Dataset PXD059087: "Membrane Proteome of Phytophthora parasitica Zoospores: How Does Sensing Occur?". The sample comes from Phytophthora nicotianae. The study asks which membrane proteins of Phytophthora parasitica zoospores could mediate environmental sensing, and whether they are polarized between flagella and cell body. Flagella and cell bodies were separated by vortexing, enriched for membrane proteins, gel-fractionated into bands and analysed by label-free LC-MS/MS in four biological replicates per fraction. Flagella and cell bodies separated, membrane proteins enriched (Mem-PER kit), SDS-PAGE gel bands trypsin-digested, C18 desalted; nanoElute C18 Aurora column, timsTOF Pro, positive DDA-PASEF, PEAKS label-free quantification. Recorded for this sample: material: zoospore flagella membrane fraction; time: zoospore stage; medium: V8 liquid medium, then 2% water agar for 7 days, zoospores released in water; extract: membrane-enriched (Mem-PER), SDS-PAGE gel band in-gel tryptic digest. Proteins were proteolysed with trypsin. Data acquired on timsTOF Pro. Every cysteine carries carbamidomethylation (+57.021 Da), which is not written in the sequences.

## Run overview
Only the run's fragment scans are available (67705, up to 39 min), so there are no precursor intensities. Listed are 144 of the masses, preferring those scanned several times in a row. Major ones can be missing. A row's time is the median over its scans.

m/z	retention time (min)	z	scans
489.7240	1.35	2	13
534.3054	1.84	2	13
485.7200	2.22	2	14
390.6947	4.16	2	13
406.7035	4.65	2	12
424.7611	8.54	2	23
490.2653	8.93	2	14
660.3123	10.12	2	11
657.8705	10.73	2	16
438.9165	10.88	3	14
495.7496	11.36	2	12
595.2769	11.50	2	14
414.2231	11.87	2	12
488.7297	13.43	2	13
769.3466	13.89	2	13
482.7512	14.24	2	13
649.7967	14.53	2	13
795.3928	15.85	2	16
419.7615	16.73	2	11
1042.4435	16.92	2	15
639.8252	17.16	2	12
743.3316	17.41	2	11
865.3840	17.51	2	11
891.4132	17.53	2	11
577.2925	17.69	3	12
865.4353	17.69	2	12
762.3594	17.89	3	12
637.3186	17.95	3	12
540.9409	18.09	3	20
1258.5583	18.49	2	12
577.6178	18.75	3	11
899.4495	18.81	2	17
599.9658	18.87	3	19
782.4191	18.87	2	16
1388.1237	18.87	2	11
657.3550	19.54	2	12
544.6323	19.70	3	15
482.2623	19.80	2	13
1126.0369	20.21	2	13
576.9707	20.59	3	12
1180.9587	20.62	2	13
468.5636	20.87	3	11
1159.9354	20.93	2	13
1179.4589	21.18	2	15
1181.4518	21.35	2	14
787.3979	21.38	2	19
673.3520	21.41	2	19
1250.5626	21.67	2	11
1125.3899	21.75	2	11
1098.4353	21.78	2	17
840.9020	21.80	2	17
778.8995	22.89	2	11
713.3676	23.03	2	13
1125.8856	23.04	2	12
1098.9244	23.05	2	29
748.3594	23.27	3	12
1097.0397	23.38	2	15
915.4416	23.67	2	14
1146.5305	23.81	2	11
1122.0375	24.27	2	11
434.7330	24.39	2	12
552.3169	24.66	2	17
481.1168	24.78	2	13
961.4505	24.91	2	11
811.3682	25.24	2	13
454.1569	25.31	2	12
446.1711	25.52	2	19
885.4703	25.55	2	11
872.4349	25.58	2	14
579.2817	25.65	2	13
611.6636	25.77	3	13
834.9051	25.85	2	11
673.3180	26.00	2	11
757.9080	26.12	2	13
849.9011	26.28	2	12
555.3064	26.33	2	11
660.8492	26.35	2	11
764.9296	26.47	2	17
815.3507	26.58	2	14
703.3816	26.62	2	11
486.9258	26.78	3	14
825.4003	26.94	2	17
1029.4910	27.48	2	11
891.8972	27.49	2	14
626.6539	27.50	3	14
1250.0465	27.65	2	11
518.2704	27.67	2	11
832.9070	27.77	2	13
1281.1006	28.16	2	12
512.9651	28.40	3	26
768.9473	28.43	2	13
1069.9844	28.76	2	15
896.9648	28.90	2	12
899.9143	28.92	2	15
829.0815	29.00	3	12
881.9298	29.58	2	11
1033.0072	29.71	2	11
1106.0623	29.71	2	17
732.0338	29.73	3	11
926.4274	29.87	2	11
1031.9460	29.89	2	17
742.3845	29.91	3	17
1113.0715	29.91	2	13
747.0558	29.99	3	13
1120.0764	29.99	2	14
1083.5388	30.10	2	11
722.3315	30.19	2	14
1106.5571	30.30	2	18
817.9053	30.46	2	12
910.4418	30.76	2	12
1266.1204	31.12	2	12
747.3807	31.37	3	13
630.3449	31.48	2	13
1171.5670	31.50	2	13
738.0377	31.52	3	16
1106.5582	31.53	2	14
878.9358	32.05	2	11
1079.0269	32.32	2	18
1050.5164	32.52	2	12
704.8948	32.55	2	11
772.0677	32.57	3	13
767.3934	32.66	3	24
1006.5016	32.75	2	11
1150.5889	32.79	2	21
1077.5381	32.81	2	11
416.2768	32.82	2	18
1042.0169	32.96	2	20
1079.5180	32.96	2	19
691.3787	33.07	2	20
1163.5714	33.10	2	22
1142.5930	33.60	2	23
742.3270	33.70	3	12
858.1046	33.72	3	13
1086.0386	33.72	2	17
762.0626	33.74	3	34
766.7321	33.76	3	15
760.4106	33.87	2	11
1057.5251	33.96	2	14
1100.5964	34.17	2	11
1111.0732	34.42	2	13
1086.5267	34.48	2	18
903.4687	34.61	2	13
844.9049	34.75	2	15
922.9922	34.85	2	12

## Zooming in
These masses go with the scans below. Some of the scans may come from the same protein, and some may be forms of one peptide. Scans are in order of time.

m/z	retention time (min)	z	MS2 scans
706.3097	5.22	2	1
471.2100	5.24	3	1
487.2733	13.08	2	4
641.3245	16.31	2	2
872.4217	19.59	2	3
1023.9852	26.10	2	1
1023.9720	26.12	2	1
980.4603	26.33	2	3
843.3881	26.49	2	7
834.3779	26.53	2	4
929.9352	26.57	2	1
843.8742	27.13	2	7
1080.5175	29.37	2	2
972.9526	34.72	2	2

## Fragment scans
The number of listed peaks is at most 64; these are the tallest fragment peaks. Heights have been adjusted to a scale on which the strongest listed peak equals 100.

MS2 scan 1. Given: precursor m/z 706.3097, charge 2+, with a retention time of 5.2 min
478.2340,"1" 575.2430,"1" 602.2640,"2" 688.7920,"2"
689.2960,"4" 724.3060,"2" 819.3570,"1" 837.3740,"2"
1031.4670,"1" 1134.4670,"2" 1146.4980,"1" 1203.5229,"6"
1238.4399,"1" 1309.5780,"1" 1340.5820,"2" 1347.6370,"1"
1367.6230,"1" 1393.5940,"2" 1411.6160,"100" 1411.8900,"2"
Hits:
#1 AHGN[Deamidated]GHIMDAEMK	99%
From: Uncharacterized protein (L914_16212, W2MLH1)
Fragment assignments: y4 = 478.23; y6 = 724.31; y9 = 1031.47; y10 = 1146.50; y11 = 1203.52; y11++ = 602.26; y12 = 1340.58; b6 = 575.24; b8 = 819.36; b11 = 1134.47; p = 1411.62

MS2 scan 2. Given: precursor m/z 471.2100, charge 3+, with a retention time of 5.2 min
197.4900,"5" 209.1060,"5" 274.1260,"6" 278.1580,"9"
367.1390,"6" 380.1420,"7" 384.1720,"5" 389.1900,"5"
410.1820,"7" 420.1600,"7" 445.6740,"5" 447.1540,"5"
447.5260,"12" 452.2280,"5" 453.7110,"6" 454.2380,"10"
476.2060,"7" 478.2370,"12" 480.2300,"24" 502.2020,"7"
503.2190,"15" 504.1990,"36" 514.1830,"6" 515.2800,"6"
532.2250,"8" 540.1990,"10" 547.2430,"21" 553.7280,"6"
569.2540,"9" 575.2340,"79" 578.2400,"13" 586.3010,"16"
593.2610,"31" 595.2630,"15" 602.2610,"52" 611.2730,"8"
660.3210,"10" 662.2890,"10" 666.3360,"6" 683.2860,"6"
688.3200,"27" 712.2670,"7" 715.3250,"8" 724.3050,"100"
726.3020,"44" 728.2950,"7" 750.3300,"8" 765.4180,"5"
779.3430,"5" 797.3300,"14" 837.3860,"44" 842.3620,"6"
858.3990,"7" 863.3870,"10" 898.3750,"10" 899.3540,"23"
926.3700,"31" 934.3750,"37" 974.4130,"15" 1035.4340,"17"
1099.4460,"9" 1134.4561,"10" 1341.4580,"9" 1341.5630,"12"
Same neutral mass as scan 1, at another charge and at about the same time. The peaks in common include that scan's b6, b11, y4, y6 and y11++.
Hits:
#1 AHGN[Deamidated]GHIMDAEMK	90%
From: Uncharacterized protein (L914_16212, W2MLH1)
Fragment assignments: y2 = 278.16; y4 = 478.24; y5 = 593.26; y6 = 724.31; y7 = 837.39; y11++ = 602.26; b2 = 209.11; b6 = 575.23; b7 = 688.32; b8++ = 410.18; b9 = 934.38; b10++ = 503.22; b11 = 1134.46; y3-H2O = 389.19; y12-NH3++ = 662.29; b5-H2O = 420.16; a6 = 547.24; a7 = 660.32; int HGN[Deamidated]G = 367.14; int MDAE = 447.15

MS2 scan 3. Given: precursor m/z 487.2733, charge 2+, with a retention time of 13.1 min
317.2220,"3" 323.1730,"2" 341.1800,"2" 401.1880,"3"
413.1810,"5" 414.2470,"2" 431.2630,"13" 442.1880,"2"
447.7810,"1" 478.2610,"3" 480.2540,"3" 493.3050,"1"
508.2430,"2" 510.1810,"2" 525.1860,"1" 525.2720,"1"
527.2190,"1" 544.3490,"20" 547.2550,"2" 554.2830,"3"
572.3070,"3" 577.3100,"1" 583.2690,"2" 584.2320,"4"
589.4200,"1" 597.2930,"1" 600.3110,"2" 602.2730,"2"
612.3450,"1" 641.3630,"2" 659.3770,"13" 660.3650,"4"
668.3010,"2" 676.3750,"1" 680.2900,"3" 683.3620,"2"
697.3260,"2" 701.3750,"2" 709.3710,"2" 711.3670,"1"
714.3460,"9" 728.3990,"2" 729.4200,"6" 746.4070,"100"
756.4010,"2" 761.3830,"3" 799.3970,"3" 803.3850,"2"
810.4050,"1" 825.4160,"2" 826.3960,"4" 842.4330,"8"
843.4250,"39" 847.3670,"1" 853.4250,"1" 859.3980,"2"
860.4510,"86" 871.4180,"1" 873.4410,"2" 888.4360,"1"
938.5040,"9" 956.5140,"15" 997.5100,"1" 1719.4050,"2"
Hits:
#1 LNSDINGIK	99%
From: Uncharacterized protein (L914_16212, W2MLH1)
Fragment assignments: y3 = 317.22; y4 = 431.26; y5 = 544.35; y6 = 659.38; y7 = 746.41; y8 = 860.45; b7 = 714.35; y6-H2O = 641.36; y7-H2O = 728.40; y8-H2O = 842.43; y8-NH3 = 843.43; b5-H2O = 525.27; b7-NH3 = 697.33; b8-NH3 = 810.41; p-H2O++ = 478.26

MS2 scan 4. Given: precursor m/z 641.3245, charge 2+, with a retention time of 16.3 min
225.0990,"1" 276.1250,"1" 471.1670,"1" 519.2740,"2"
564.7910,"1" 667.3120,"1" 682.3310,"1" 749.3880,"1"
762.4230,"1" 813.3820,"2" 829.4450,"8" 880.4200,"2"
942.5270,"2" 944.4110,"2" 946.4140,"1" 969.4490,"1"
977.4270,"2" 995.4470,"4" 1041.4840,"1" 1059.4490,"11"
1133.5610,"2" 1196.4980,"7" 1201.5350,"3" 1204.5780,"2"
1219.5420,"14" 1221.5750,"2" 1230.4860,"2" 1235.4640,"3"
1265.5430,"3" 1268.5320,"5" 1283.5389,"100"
Hits: no reliable match
A peptide near this m/z would explain some peaks: SHDMFM[Oxidation]CALR, charge 2, m/z 642.27; its peaks: b2 = 225.10; b4 = 471.17; y4 = 519.27; y7 = 944.41; y8 = 1059.45; y9 = 1196.50

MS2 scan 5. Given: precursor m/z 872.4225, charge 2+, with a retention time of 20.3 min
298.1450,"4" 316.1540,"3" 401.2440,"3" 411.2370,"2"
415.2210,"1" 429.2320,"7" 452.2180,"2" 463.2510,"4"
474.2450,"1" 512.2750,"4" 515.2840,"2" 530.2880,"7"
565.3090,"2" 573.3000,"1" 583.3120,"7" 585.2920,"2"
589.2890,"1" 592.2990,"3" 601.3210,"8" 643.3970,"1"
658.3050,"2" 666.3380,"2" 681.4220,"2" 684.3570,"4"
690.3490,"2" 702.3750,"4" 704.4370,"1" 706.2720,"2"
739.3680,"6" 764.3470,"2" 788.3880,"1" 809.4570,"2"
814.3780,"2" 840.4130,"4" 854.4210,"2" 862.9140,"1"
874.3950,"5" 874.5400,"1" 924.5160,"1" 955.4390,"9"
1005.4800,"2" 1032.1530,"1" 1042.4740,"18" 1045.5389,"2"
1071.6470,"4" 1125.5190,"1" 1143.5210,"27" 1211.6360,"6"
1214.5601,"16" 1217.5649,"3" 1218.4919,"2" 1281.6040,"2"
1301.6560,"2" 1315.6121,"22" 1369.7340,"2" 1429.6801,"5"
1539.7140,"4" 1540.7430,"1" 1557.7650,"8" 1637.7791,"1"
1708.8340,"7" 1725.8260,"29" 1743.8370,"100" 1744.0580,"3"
Hits:
#1 VSEITATSDTFETNTK	99%
From: Uncharacterized protein (L914_16212, W2MLH1)
Fragment assignments: y4 = 463.25; y5 = 592.30; y6 = 739.37; y7 = 840.41; y8 = 955.44; y9 = 1042.47; y10 = 1143.52; y11 = 1214.56; y12 = 1315.61; y12++ = 658.31; y14 = 1557.77; b3 = 316.15; b4 = 429.23; b5 = 530.29; b6 = 601.32; b7 = 702.38; b10 = 1005.48; b12 = 1281.60; y10-H2O = 1125.52; y14-H2O = 1539.71; y15-NH3++ = 814.38; b3-H2O = 298.15; b5-H2O = 512.28; b6-H2O = 583.31; b7-H2O = 684.36; a4 = 401.24; p = 1743.84; int EITA = 415.22

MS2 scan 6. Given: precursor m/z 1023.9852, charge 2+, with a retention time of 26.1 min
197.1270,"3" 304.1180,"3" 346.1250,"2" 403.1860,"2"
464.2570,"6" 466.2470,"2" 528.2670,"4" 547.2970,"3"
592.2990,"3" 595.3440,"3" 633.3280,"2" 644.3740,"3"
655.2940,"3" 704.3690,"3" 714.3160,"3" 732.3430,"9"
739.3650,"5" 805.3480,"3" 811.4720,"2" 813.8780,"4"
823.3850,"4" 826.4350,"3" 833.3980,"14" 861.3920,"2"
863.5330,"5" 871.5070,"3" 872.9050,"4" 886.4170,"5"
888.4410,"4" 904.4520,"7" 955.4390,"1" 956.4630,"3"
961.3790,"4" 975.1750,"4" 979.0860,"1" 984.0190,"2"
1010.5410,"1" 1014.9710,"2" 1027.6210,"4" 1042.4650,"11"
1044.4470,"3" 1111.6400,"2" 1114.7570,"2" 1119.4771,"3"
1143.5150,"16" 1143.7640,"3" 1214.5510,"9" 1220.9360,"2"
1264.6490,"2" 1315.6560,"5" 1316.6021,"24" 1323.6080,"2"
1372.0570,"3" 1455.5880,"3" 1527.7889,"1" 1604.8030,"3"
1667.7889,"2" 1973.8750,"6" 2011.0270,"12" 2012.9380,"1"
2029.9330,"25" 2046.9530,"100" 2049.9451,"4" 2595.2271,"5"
Against scan 5, this peptide measures about 303.13 Da heavier. The peaks in common include scan 5's y5, y6, y8, y9, y10 and y11. Moved by the same mass: scan 5's b4 to 732.34 (b7 here), b5 to 833.40 (b8 here).
Hits:
#1 STDVSEITATSDTFETNTK	90%
From: Uncharacterized protein (L914_16212, W2MLH1)
Fragment assignments: y5 = 592.30; y6 = 739.37; y8 = 955.44; y9 = 1042.47; y10 = 1143.52; y11 = 1214.55; b3 = 304.12; b4 = 403.19; b7 = 732.34; b8 = 833.40; y7-NH3 = 823.39; y15-H2O++ = 813.88; b9-H2O = 886.42; p-H2O++ = 1014.97; p = 2046.95

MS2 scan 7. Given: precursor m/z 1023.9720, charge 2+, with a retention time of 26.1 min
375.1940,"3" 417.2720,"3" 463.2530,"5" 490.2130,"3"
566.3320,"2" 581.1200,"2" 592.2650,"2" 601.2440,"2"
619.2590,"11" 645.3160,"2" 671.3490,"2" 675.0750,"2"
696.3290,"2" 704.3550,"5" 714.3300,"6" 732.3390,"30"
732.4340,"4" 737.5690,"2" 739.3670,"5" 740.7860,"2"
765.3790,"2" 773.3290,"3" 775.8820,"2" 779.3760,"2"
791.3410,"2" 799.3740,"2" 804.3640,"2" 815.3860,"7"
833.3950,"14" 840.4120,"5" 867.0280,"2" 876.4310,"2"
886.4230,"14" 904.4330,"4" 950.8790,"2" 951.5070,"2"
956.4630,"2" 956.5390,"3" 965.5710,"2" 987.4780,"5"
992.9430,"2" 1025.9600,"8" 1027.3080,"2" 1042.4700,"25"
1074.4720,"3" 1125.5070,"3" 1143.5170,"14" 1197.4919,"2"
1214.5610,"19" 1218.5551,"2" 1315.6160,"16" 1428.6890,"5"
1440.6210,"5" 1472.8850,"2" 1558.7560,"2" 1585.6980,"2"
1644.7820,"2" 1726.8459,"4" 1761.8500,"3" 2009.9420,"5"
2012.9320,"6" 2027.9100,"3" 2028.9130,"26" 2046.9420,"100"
The same precursor as scan 6 and at about the same time. Shared peaks include that scan's b7, b8, y6, y9, y10 and y11.
Hits:
#1 STDVSEITATSDTFETNTK	99%
From: Uncharacterized protein (L914_16212, W2MLH1)
Fragment assignments: y4 = 463.25; y6 = 739.37; y7 = 840.41; y9 = 1042.47; y10 = 1143.52; y11 = 1214.56; y12 = 1315.62; y13 = 1428.69; y14++ = 779.38; y15 = 1644.78; b5 = 490.21; b6 = 619.26; b7 = 732.34; b8 = 833.40; b9 = 904.43; y10-H2O = 1125.51; b6-H2O = 601.24; b7-H2O = 714.33; b8-H2O = 815.39; b9-H2O = 886.42; b10-H2O = 987.48; a9 = 876.43; p = 2046.94

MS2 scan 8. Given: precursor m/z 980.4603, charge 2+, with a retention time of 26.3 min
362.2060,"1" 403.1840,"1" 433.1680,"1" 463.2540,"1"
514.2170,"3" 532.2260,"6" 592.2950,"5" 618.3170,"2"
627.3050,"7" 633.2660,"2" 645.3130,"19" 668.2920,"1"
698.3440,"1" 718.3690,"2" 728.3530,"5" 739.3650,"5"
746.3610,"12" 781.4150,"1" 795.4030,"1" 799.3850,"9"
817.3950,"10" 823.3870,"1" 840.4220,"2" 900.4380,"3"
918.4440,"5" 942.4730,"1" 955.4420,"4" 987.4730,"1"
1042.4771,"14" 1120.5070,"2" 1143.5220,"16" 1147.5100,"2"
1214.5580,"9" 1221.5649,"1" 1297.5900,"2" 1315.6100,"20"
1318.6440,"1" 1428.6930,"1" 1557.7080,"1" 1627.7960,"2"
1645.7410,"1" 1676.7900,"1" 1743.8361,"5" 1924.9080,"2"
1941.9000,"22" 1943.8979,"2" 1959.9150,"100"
Relative to scan 7, this peptide measures about 87.02 Da lighter. Recurring here: that scan's y4, y6, y7, y9, y10, y11, y12 and y13. Shifted by that mass: that scan's b5 to 403.18 (b4 here), b6 to 532.23 (b5 here), b7 to 645.31 (b6 here), b8 to 746.36 (b7 here), b9 to 817.40 (b8 here).
Hits:
#1 TDVSEITATSDTFETNTK	99%
From: Uncharacterized protein (L914_16212, W2MLH1)
Fragment assignments: y3 = 362.21; y4 = 463.25; y5 = 592.30; y6 = 739.37; y7 = 840.42; y8 = 955.44; y9 = 1042.48; y10 = 1143.52; y11 = 1214.56; y12 = 1315.61; y13 = 1428.69; y16 = 1743.84; b4 = 403.18; b5 = 532.23; b6 = 645.31; b7 = 746.36; b8 = 817.40; b9 = 918.44; b11 = 1120.51; b12 = 1221.56; y7-NH3 = 823.39; y12-H2O = 1297.59; b5-H2O = 514.22; b6-H2O = 627.31; b7-H2O = 728.35; b8-H2O = 799.39; b9-H2O = 900.44; b10-H2O = 987.47; a7 = 718.37; p = 1959.92

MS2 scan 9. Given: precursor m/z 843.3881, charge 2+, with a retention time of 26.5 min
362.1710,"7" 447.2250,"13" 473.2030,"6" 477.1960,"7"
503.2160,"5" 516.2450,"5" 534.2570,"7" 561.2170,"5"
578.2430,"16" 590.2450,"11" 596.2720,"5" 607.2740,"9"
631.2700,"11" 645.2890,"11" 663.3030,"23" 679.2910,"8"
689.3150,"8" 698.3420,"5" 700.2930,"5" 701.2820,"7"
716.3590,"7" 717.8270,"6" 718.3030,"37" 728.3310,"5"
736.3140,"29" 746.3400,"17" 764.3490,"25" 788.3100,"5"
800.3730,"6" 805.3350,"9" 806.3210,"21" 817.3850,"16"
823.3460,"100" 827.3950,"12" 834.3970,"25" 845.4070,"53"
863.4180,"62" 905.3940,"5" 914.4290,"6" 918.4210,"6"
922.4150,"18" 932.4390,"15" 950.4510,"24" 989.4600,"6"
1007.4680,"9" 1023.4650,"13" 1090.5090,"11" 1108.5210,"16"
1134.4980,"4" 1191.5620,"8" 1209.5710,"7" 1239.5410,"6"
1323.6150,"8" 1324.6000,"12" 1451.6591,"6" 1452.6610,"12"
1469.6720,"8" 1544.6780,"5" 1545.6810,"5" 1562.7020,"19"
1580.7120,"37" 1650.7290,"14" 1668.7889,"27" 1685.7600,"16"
Hits:
#1 FAIDTTDGTTEETER	80%
From: ABC transporter C family member 10 (L914_04746, W2NUS4), if the peptide is right
Fragment assignments: y4 = 534.26; y5 = 663.30; y11 = 1239.54; b4 = 447.23; b7 = 764.35; b9 = 922.42; b10 = 1023.47; y4-H2O = 516.25; y5-H2O = 645.29; y8-NH3 = 905.39; b7-H2O = 746.34; b11-H2O = 1134.50; p = 1685.76

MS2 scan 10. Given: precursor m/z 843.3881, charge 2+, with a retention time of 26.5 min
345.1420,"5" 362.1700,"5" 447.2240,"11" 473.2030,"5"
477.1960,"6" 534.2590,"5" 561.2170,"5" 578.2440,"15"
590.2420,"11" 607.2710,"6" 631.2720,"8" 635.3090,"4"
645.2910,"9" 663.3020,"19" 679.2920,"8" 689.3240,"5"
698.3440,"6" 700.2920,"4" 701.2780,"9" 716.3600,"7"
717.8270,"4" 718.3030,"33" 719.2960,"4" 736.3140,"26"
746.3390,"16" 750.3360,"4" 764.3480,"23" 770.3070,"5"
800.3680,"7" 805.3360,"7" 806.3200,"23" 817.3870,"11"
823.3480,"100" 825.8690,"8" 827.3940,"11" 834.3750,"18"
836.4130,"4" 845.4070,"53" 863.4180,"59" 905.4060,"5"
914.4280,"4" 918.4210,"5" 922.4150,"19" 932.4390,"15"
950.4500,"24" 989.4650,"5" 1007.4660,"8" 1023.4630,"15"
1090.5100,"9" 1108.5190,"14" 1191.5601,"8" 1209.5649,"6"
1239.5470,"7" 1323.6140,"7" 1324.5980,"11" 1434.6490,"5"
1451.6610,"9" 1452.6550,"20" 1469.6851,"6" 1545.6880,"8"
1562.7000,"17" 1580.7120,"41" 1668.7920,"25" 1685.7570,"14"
Hits:
#1 FAIDTTDGTTEETER	65%
From: ABC transporter C family member 10 (L914_04746, W2NUS4), if the peptide is right
Fragment assignments: y4 = 534.26; y5 = 663.30; y11 = 1239.55; b4 = 447.22; b7 = 764.35; b9 = 922.42; b10 = 1023.46; y5-H2O = 645.29; b7-H2O = 746.34; p-H2O++ = 834.38; p = 1685.76

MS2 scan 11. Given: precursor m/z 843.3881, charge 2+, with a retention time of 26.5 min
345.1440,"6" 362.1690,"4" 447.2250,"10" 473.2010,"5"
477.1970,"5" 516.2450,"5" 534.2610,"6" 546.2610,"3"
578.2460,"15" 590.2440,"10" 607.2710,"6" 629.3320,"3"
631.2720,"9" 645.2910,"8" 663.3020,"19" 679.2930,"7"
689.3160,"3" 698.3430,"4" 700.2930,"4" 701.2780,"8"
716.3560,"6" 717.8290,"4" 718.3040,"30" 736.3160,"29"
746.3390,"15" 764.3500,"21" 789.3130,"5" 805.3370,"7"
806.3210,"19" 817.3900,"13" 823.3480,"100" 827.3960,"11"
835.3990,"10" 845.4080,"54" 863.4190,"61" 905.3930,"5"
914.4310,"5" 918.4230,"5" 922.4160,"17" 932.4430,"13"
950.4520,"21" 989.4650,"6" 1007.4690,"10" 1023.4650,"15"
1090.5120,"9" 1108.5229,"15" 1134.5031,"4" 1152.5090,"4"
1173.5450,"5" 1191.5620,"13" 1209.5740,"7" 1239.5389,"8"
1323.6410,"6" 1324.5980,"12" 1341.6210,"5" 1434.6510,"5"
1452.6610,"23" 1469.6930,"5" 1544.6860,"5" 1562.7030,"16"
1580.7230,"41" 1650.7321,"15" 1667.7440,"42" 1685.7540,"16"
Hits:
#1 FAIDTTDGTTEETER	75%
From: ABC transporter C family member 10 (L914_04746, W2NUS4), if the peptide is right
Fragment assignments: y5 = 663.30; y11 = 1239.54; b4 = 447.23; b7 = 764.35; b9 = 922.42; b10 = 1023.47; b11 = 1152.51; y4-H2O = 516.25; y5-H2O = 645.29; y8-NH3 = 905.39; b7-H2O = 746.34; b11-H2O = 1134.50; p = 1685.75

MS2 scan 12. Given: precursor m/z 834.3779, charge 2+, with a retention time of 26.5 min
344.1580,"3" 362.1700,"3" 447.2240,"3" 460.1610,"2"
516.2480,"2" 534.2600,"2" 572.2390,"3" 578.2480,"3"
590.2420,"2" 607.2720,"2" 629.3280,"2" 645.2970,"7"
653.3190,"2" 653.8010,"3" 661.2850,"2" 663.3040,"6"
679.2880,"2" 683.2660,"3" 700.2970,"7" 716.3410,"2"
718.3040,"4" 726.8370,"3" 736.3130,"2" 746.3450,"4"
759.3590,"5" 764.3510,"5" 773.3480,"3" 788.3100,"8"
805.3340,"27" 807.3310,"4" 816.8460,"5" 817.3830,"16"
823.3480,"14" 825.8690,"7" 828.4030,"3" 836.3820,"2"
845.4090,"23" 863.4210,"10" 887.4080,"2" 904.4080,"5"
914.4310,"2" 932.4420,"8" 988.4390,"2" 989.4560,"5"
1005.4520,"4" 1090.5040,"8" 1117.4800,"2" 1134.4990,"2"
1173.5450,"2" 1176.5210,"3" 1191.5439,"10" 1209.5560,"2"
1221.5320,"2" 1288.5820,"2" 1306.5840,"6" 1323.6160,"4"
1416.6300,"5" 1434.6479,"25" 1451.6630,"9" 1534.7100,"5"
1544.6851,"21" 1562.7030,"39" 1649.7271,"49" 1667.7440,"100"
Hits: unidentified

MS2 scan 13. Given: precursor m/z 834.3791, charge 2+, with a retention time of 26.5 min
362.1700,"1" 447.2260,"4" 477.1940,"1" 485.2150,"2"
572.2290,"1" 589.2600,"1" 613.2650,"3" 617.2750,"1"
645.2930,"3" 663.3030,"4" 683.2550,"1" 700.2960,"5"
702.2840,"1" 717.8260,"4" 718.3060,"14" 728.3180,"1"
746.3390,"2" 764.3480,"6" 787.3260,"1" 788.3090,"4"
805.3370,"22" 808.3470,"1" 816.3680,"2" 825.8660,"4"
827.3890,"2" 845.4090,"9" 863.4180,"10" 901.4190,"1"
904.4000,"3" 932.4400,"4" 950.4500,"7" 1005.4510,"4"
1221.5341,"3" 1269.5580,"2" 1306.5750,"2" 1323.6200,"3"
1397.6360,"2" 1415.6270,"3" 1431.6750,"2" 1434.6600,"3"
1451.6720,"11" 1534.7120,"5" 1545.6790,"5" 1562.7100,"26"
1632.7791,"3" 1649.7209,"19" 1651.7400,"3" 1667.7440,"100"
Hits:
#1 FAIDTTD[Dehydrated]GTTEETER	10%
#2 FAIDTTDGTT[Dehydrated]EETER	10%
#3 FAIDT[Dehydrated]TDGTTEETER	5%
#4 FAIDTT[Dehydrated]DGTTEETER	5%
Too few site-determining ions to place the modification firmly.
From: ABC transporter C family member 10 (L914_04746, W2NUS4), if the peptide is right
Fragment assignments (top candidate): y5 = 663.30; y6 = 764.35; y11 = 1221.53; b4 = 447.23; b7 = 746.34; b9 = 904.40; b10 = 1005.45; y5-H2O = 645.29; b7-H2O = 728.32; p-NH3++ = 825.87; p = 1667.74

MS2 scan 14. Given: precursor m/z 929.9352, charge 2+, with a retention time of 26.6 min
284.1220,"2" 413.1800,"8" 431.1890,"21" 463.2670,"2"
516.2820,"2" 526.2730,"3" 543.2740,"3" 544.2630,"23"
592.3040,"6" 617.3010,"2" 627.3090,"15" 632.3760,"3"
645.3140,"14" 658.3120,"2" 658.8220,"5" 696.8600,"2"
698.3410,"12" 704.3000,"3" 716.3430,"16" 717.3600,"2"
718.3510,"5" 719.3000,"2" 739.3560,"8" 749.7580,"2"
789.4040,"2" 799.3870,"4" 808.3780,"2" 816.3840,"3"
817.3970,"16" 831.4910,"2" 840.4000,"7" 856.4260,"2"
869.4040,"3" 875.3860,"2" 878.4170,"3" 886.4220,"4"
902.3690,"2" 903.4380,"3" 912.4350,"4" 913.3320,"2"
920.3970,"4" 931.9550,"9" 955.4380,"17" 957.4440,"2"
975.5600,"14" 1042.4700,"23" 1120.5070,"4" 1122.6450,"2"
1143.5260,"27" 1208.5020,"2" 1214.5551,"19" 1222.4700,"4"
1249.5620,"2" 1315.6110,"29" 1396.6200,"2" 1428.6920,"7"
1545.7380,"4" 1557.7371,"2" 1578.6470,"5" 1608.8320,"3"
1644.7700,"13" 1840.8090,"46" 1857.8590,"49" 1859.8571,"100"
Relative to scan 8, the neutral mass is about 101.05 Da lighter. The peaks in common include scan 8's y5, y6, y8, y9, y10, y11, y12 and y13. Moved by the same mass: scan 8's b6 to 544.26 (b5 here), b7 to 645.31 (b6 here), b8 to 716.34 (b7 here), b9 to 817.40 (b8 here), b12 to 1120.51 (b11 here).
Hits:
#1 DVSEITATSDTFETNTK	99%
From: Uncharacterized protein (L914_16212, W2MLH1)
Fragment assignments: y5 = 592.30; y6 = 739.36; y7 = 840.40; y8 = 955.44; y9 = 1042.47; y10 = 1143.53; y11 = 1214.56; y12 = 1315.61; y12++ = 658.31; y13 = 1428.69; y14 = 1557.74; y15 = 1644.77; b5 = 544.26; b6 = 645.31; b7 = 716.34; b8 = 817.40; b11 = 1120.51; b13 = 1396.62; b3-H2O = 284.12; b6-H2O = 627.31; b7-H2O = 698.34; b8-H2O = 799.39; b9-H2O = 886.42; b12-H2O = 1249.56; a8 = 789.40

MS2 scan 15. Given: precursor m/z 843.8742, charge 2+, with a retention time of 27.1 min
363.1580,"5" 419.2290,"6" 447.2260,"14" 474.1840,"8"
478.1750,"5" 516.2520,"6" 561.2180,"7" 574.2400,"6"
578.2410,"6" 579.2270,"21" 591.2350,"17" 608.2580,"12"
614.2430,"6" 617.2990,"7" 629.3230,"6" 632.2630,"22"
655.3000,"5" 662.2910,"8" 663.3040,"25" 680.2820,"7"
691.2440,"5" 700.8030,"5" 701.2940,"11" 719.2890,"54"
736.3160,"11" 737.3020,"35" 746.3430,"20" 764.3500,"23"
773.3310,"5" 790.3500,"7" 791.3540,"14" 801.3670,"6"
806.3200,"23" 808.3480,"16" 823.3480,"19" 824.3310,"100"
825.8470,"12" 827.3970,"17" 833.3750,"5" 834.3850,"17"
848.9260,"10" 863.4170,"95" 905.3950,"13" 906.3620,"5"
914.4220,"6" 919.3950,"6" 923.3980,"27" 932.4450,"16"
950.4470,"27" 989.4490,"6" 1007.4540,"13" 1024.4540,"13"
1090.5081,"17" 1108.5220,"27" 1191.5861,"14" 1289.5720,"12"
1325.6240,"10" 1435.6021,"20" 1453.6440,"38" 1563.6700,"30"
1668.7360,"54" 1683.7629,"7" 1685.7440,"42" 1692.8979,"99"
Hits:
#1 FAIDTTDGTTEETER via the M+1 peak	45%
From: ABC transporter C family member 10 (L914_04746, W2NUS4), if the peptide is right
Fragment assignments: y5 = 663.30; b4 = 447.23; b7 = 764.35; y8-NH3 = 905.40; b7-H2O = 746.34; a4 = 419.23; p-H2O++ = 834.39; p = 1685.74

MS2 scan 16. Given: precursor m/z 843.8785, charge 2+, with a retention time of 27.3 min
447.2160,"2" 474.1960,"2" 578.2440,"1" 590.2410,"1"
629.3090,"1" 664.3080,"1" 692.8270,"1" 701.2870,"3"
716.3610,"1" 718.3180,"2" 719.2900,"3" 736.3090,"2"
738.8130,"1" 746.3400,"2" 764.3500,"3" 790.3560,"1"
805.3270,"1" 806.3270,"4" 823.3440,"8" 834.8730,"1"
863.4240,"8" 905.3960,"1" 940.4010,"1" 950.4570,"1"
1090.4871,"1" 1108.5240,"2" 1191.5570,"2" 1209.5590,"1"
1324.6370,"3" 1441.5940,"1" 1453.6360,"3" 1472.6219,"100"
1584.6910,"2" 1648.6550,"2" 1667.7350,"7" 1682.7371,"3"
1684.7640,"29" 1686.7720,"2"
Hits:
#1 FAIDTTDGTTEETER via the M+1 peak	50%
From: ABC transporter C family member 10 (L914_04746, W2NUS4), if the peptide is right
Fragment assignments: b4 = 447.22; b7 = 764.35; y8-NH3 = 905.40; b7-H2O = 746.34; p-NH3++ = 834.87

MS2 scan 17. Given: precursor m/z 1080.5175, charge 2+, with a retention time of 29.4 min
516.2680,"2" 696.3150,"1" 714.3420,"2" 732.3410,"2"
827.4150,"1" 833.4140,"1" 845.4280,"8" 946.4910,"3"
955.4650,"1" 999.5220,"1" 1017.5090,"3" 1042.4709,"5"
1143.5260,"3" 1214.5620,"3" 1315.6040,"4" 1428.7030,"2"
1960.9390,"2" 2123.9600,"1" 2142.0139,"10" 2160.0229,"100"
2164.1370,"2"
Against scan 6, the neutral mass is about 113.06 Da heavier. Recurring here: scan 6's y9, y10 and y11.
Hits:
#1 LSTDVSEITATSDTFETNTK	90%
From: Uncharacterized protein (L914_16212, W2MLH1)
Fragment assignments: y9 = 1042.47; y10 = 1143.53; y11 = 1214.56; y12 = 1315.60; y13 = 1428.70; b5 = 516.27; b7 = 732.34; b8 = 845.43; b9 = 946.49; b10 = 1017.51; b7-H2O = 714.34; b8-H2O = 827.42; p = 2160.02

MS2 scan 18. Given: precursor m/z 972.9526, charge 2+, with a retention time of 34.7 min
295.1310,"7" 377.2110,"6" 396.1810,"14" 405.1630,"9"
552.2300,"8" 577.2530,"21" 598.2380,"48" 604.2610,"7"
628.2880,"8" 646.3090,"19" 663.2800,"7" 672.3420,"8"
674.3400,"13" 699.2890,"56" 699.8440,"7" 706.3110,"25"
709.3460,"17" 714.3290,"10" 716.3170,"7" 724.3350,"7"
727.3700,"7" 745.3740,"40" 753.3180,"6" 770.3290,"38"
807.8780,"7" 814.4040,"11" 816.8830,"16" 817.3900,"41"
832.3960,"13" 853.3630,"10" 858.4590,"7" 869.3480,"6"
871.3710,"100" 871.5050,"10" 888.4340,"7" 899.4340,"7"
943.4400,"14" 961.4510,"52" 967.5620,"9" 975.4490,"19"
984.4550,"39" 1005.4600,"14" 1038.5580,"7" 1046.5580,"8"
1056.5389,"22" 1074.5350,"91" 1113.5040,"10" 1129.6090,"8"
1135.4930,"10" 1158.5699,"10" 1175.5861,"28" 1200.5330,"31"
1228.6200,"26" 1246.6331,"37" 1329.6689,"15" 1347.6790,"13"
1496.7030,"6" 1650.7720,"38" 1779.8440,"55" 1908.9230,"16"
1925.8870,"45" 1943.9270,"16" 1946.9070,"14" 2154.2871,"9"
Hits:
#1 TQLSTDVSEITATSDTFE	99%
From: Uncharacterized protein (L914_16212, W2MLH1)
Fragment assignments: y2 = 295.13; y3 = 396.18; y5 = 598.24; y6 = 699.29; y7 = 770.33; y8 = 871.37; y9 = 984.46; y10 = 1113.50; y11 = 1200.53; b6 = 646.31; b7 = 745.37; b8 = 832.40; b9 = 961.45; b10 = 1074.54; b11 = 1175.59; b12 = 1246.63; b13 = 1347.68; b16 = 1650.77; y8-H2O = 853.36; b6-H2O = 628.29; b7-H2O = 727.37; b8-H2O = 814.40; b9-H2O = 943.44; b10-H2O = 1056.54; b11-NH3 = 1158.57; b12-H2O = 1228.62; b13-H2O = 1329.67; b17-H2O = 1779.84; int TSDT = 405.16

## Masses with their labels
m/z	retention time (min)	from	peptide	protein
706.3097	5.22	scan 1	AHGN[Deamidated]GHIMDAEMK	Uncharacterized protein (W2MLH1)
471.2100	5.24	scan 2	AHGN[Deamidated]GHIMDAEMK	Uncharacterized protein (W2MLH1)
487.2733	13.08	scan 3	LNSDINGIK	Uncharacterized protein (W2MLH1)
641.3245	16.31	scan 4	unknown	-
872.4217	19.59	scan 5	VSEITATSDTFETNTK	Uncharacterized protein (W2MLH1)
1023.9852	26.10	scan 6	STDVSEITATSDTFETNTK	Uncharacterized protein (W2MLH1)
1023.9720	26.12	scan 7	STDVSEITATSDTFETNTK	Uncharacterized protein (W2MLH1)
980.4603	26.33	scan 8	TDVSEITATSDTFETNTK	Uncharacterized protein (W2MLH1)
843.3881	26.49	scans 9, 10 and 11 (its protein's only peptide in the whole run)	FAIDTTDGTTEETER (uncertain)	ABC transporter C family member 10 (W2NUS4), if the peptide is right (rests on one peptide)
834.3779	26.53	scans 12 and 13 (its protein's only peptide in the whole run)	FAIDTTD[Dehydrated]GTTEETER (only a guess)	ABC transporter C family member 10 (W2NUS4), if the peptide is right (rests on one peptide)
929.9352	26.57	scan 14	DVSEITATSDTFETNTK	Uncharacterized protein (W2MLH1)
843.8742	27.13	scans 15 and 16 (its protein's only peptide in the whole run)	FAIDTTDGTTEETER via the M+1 peak (uncertain)	ABC transporter C family member 10 (W2NUS4), if the peptide is right (rests on one peptide)
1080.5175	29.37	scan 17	LSTDVSEITATSDTFETNTK	Uncharacterized protein (W2MLH1)
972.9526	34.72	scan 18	TQLSTDVSEITATSDTFE	Uncharacterized protein (W2MLH1)

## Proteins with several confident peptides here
- Scans 1, 2, 3, 5, 6, 7, 8, 14, 17 and 18: 8 peptides of Uncharacterized protein (L914_16212, W2MLH1). These scans cover residues 737-758, 760-768 and 840-852 of its 854 residues.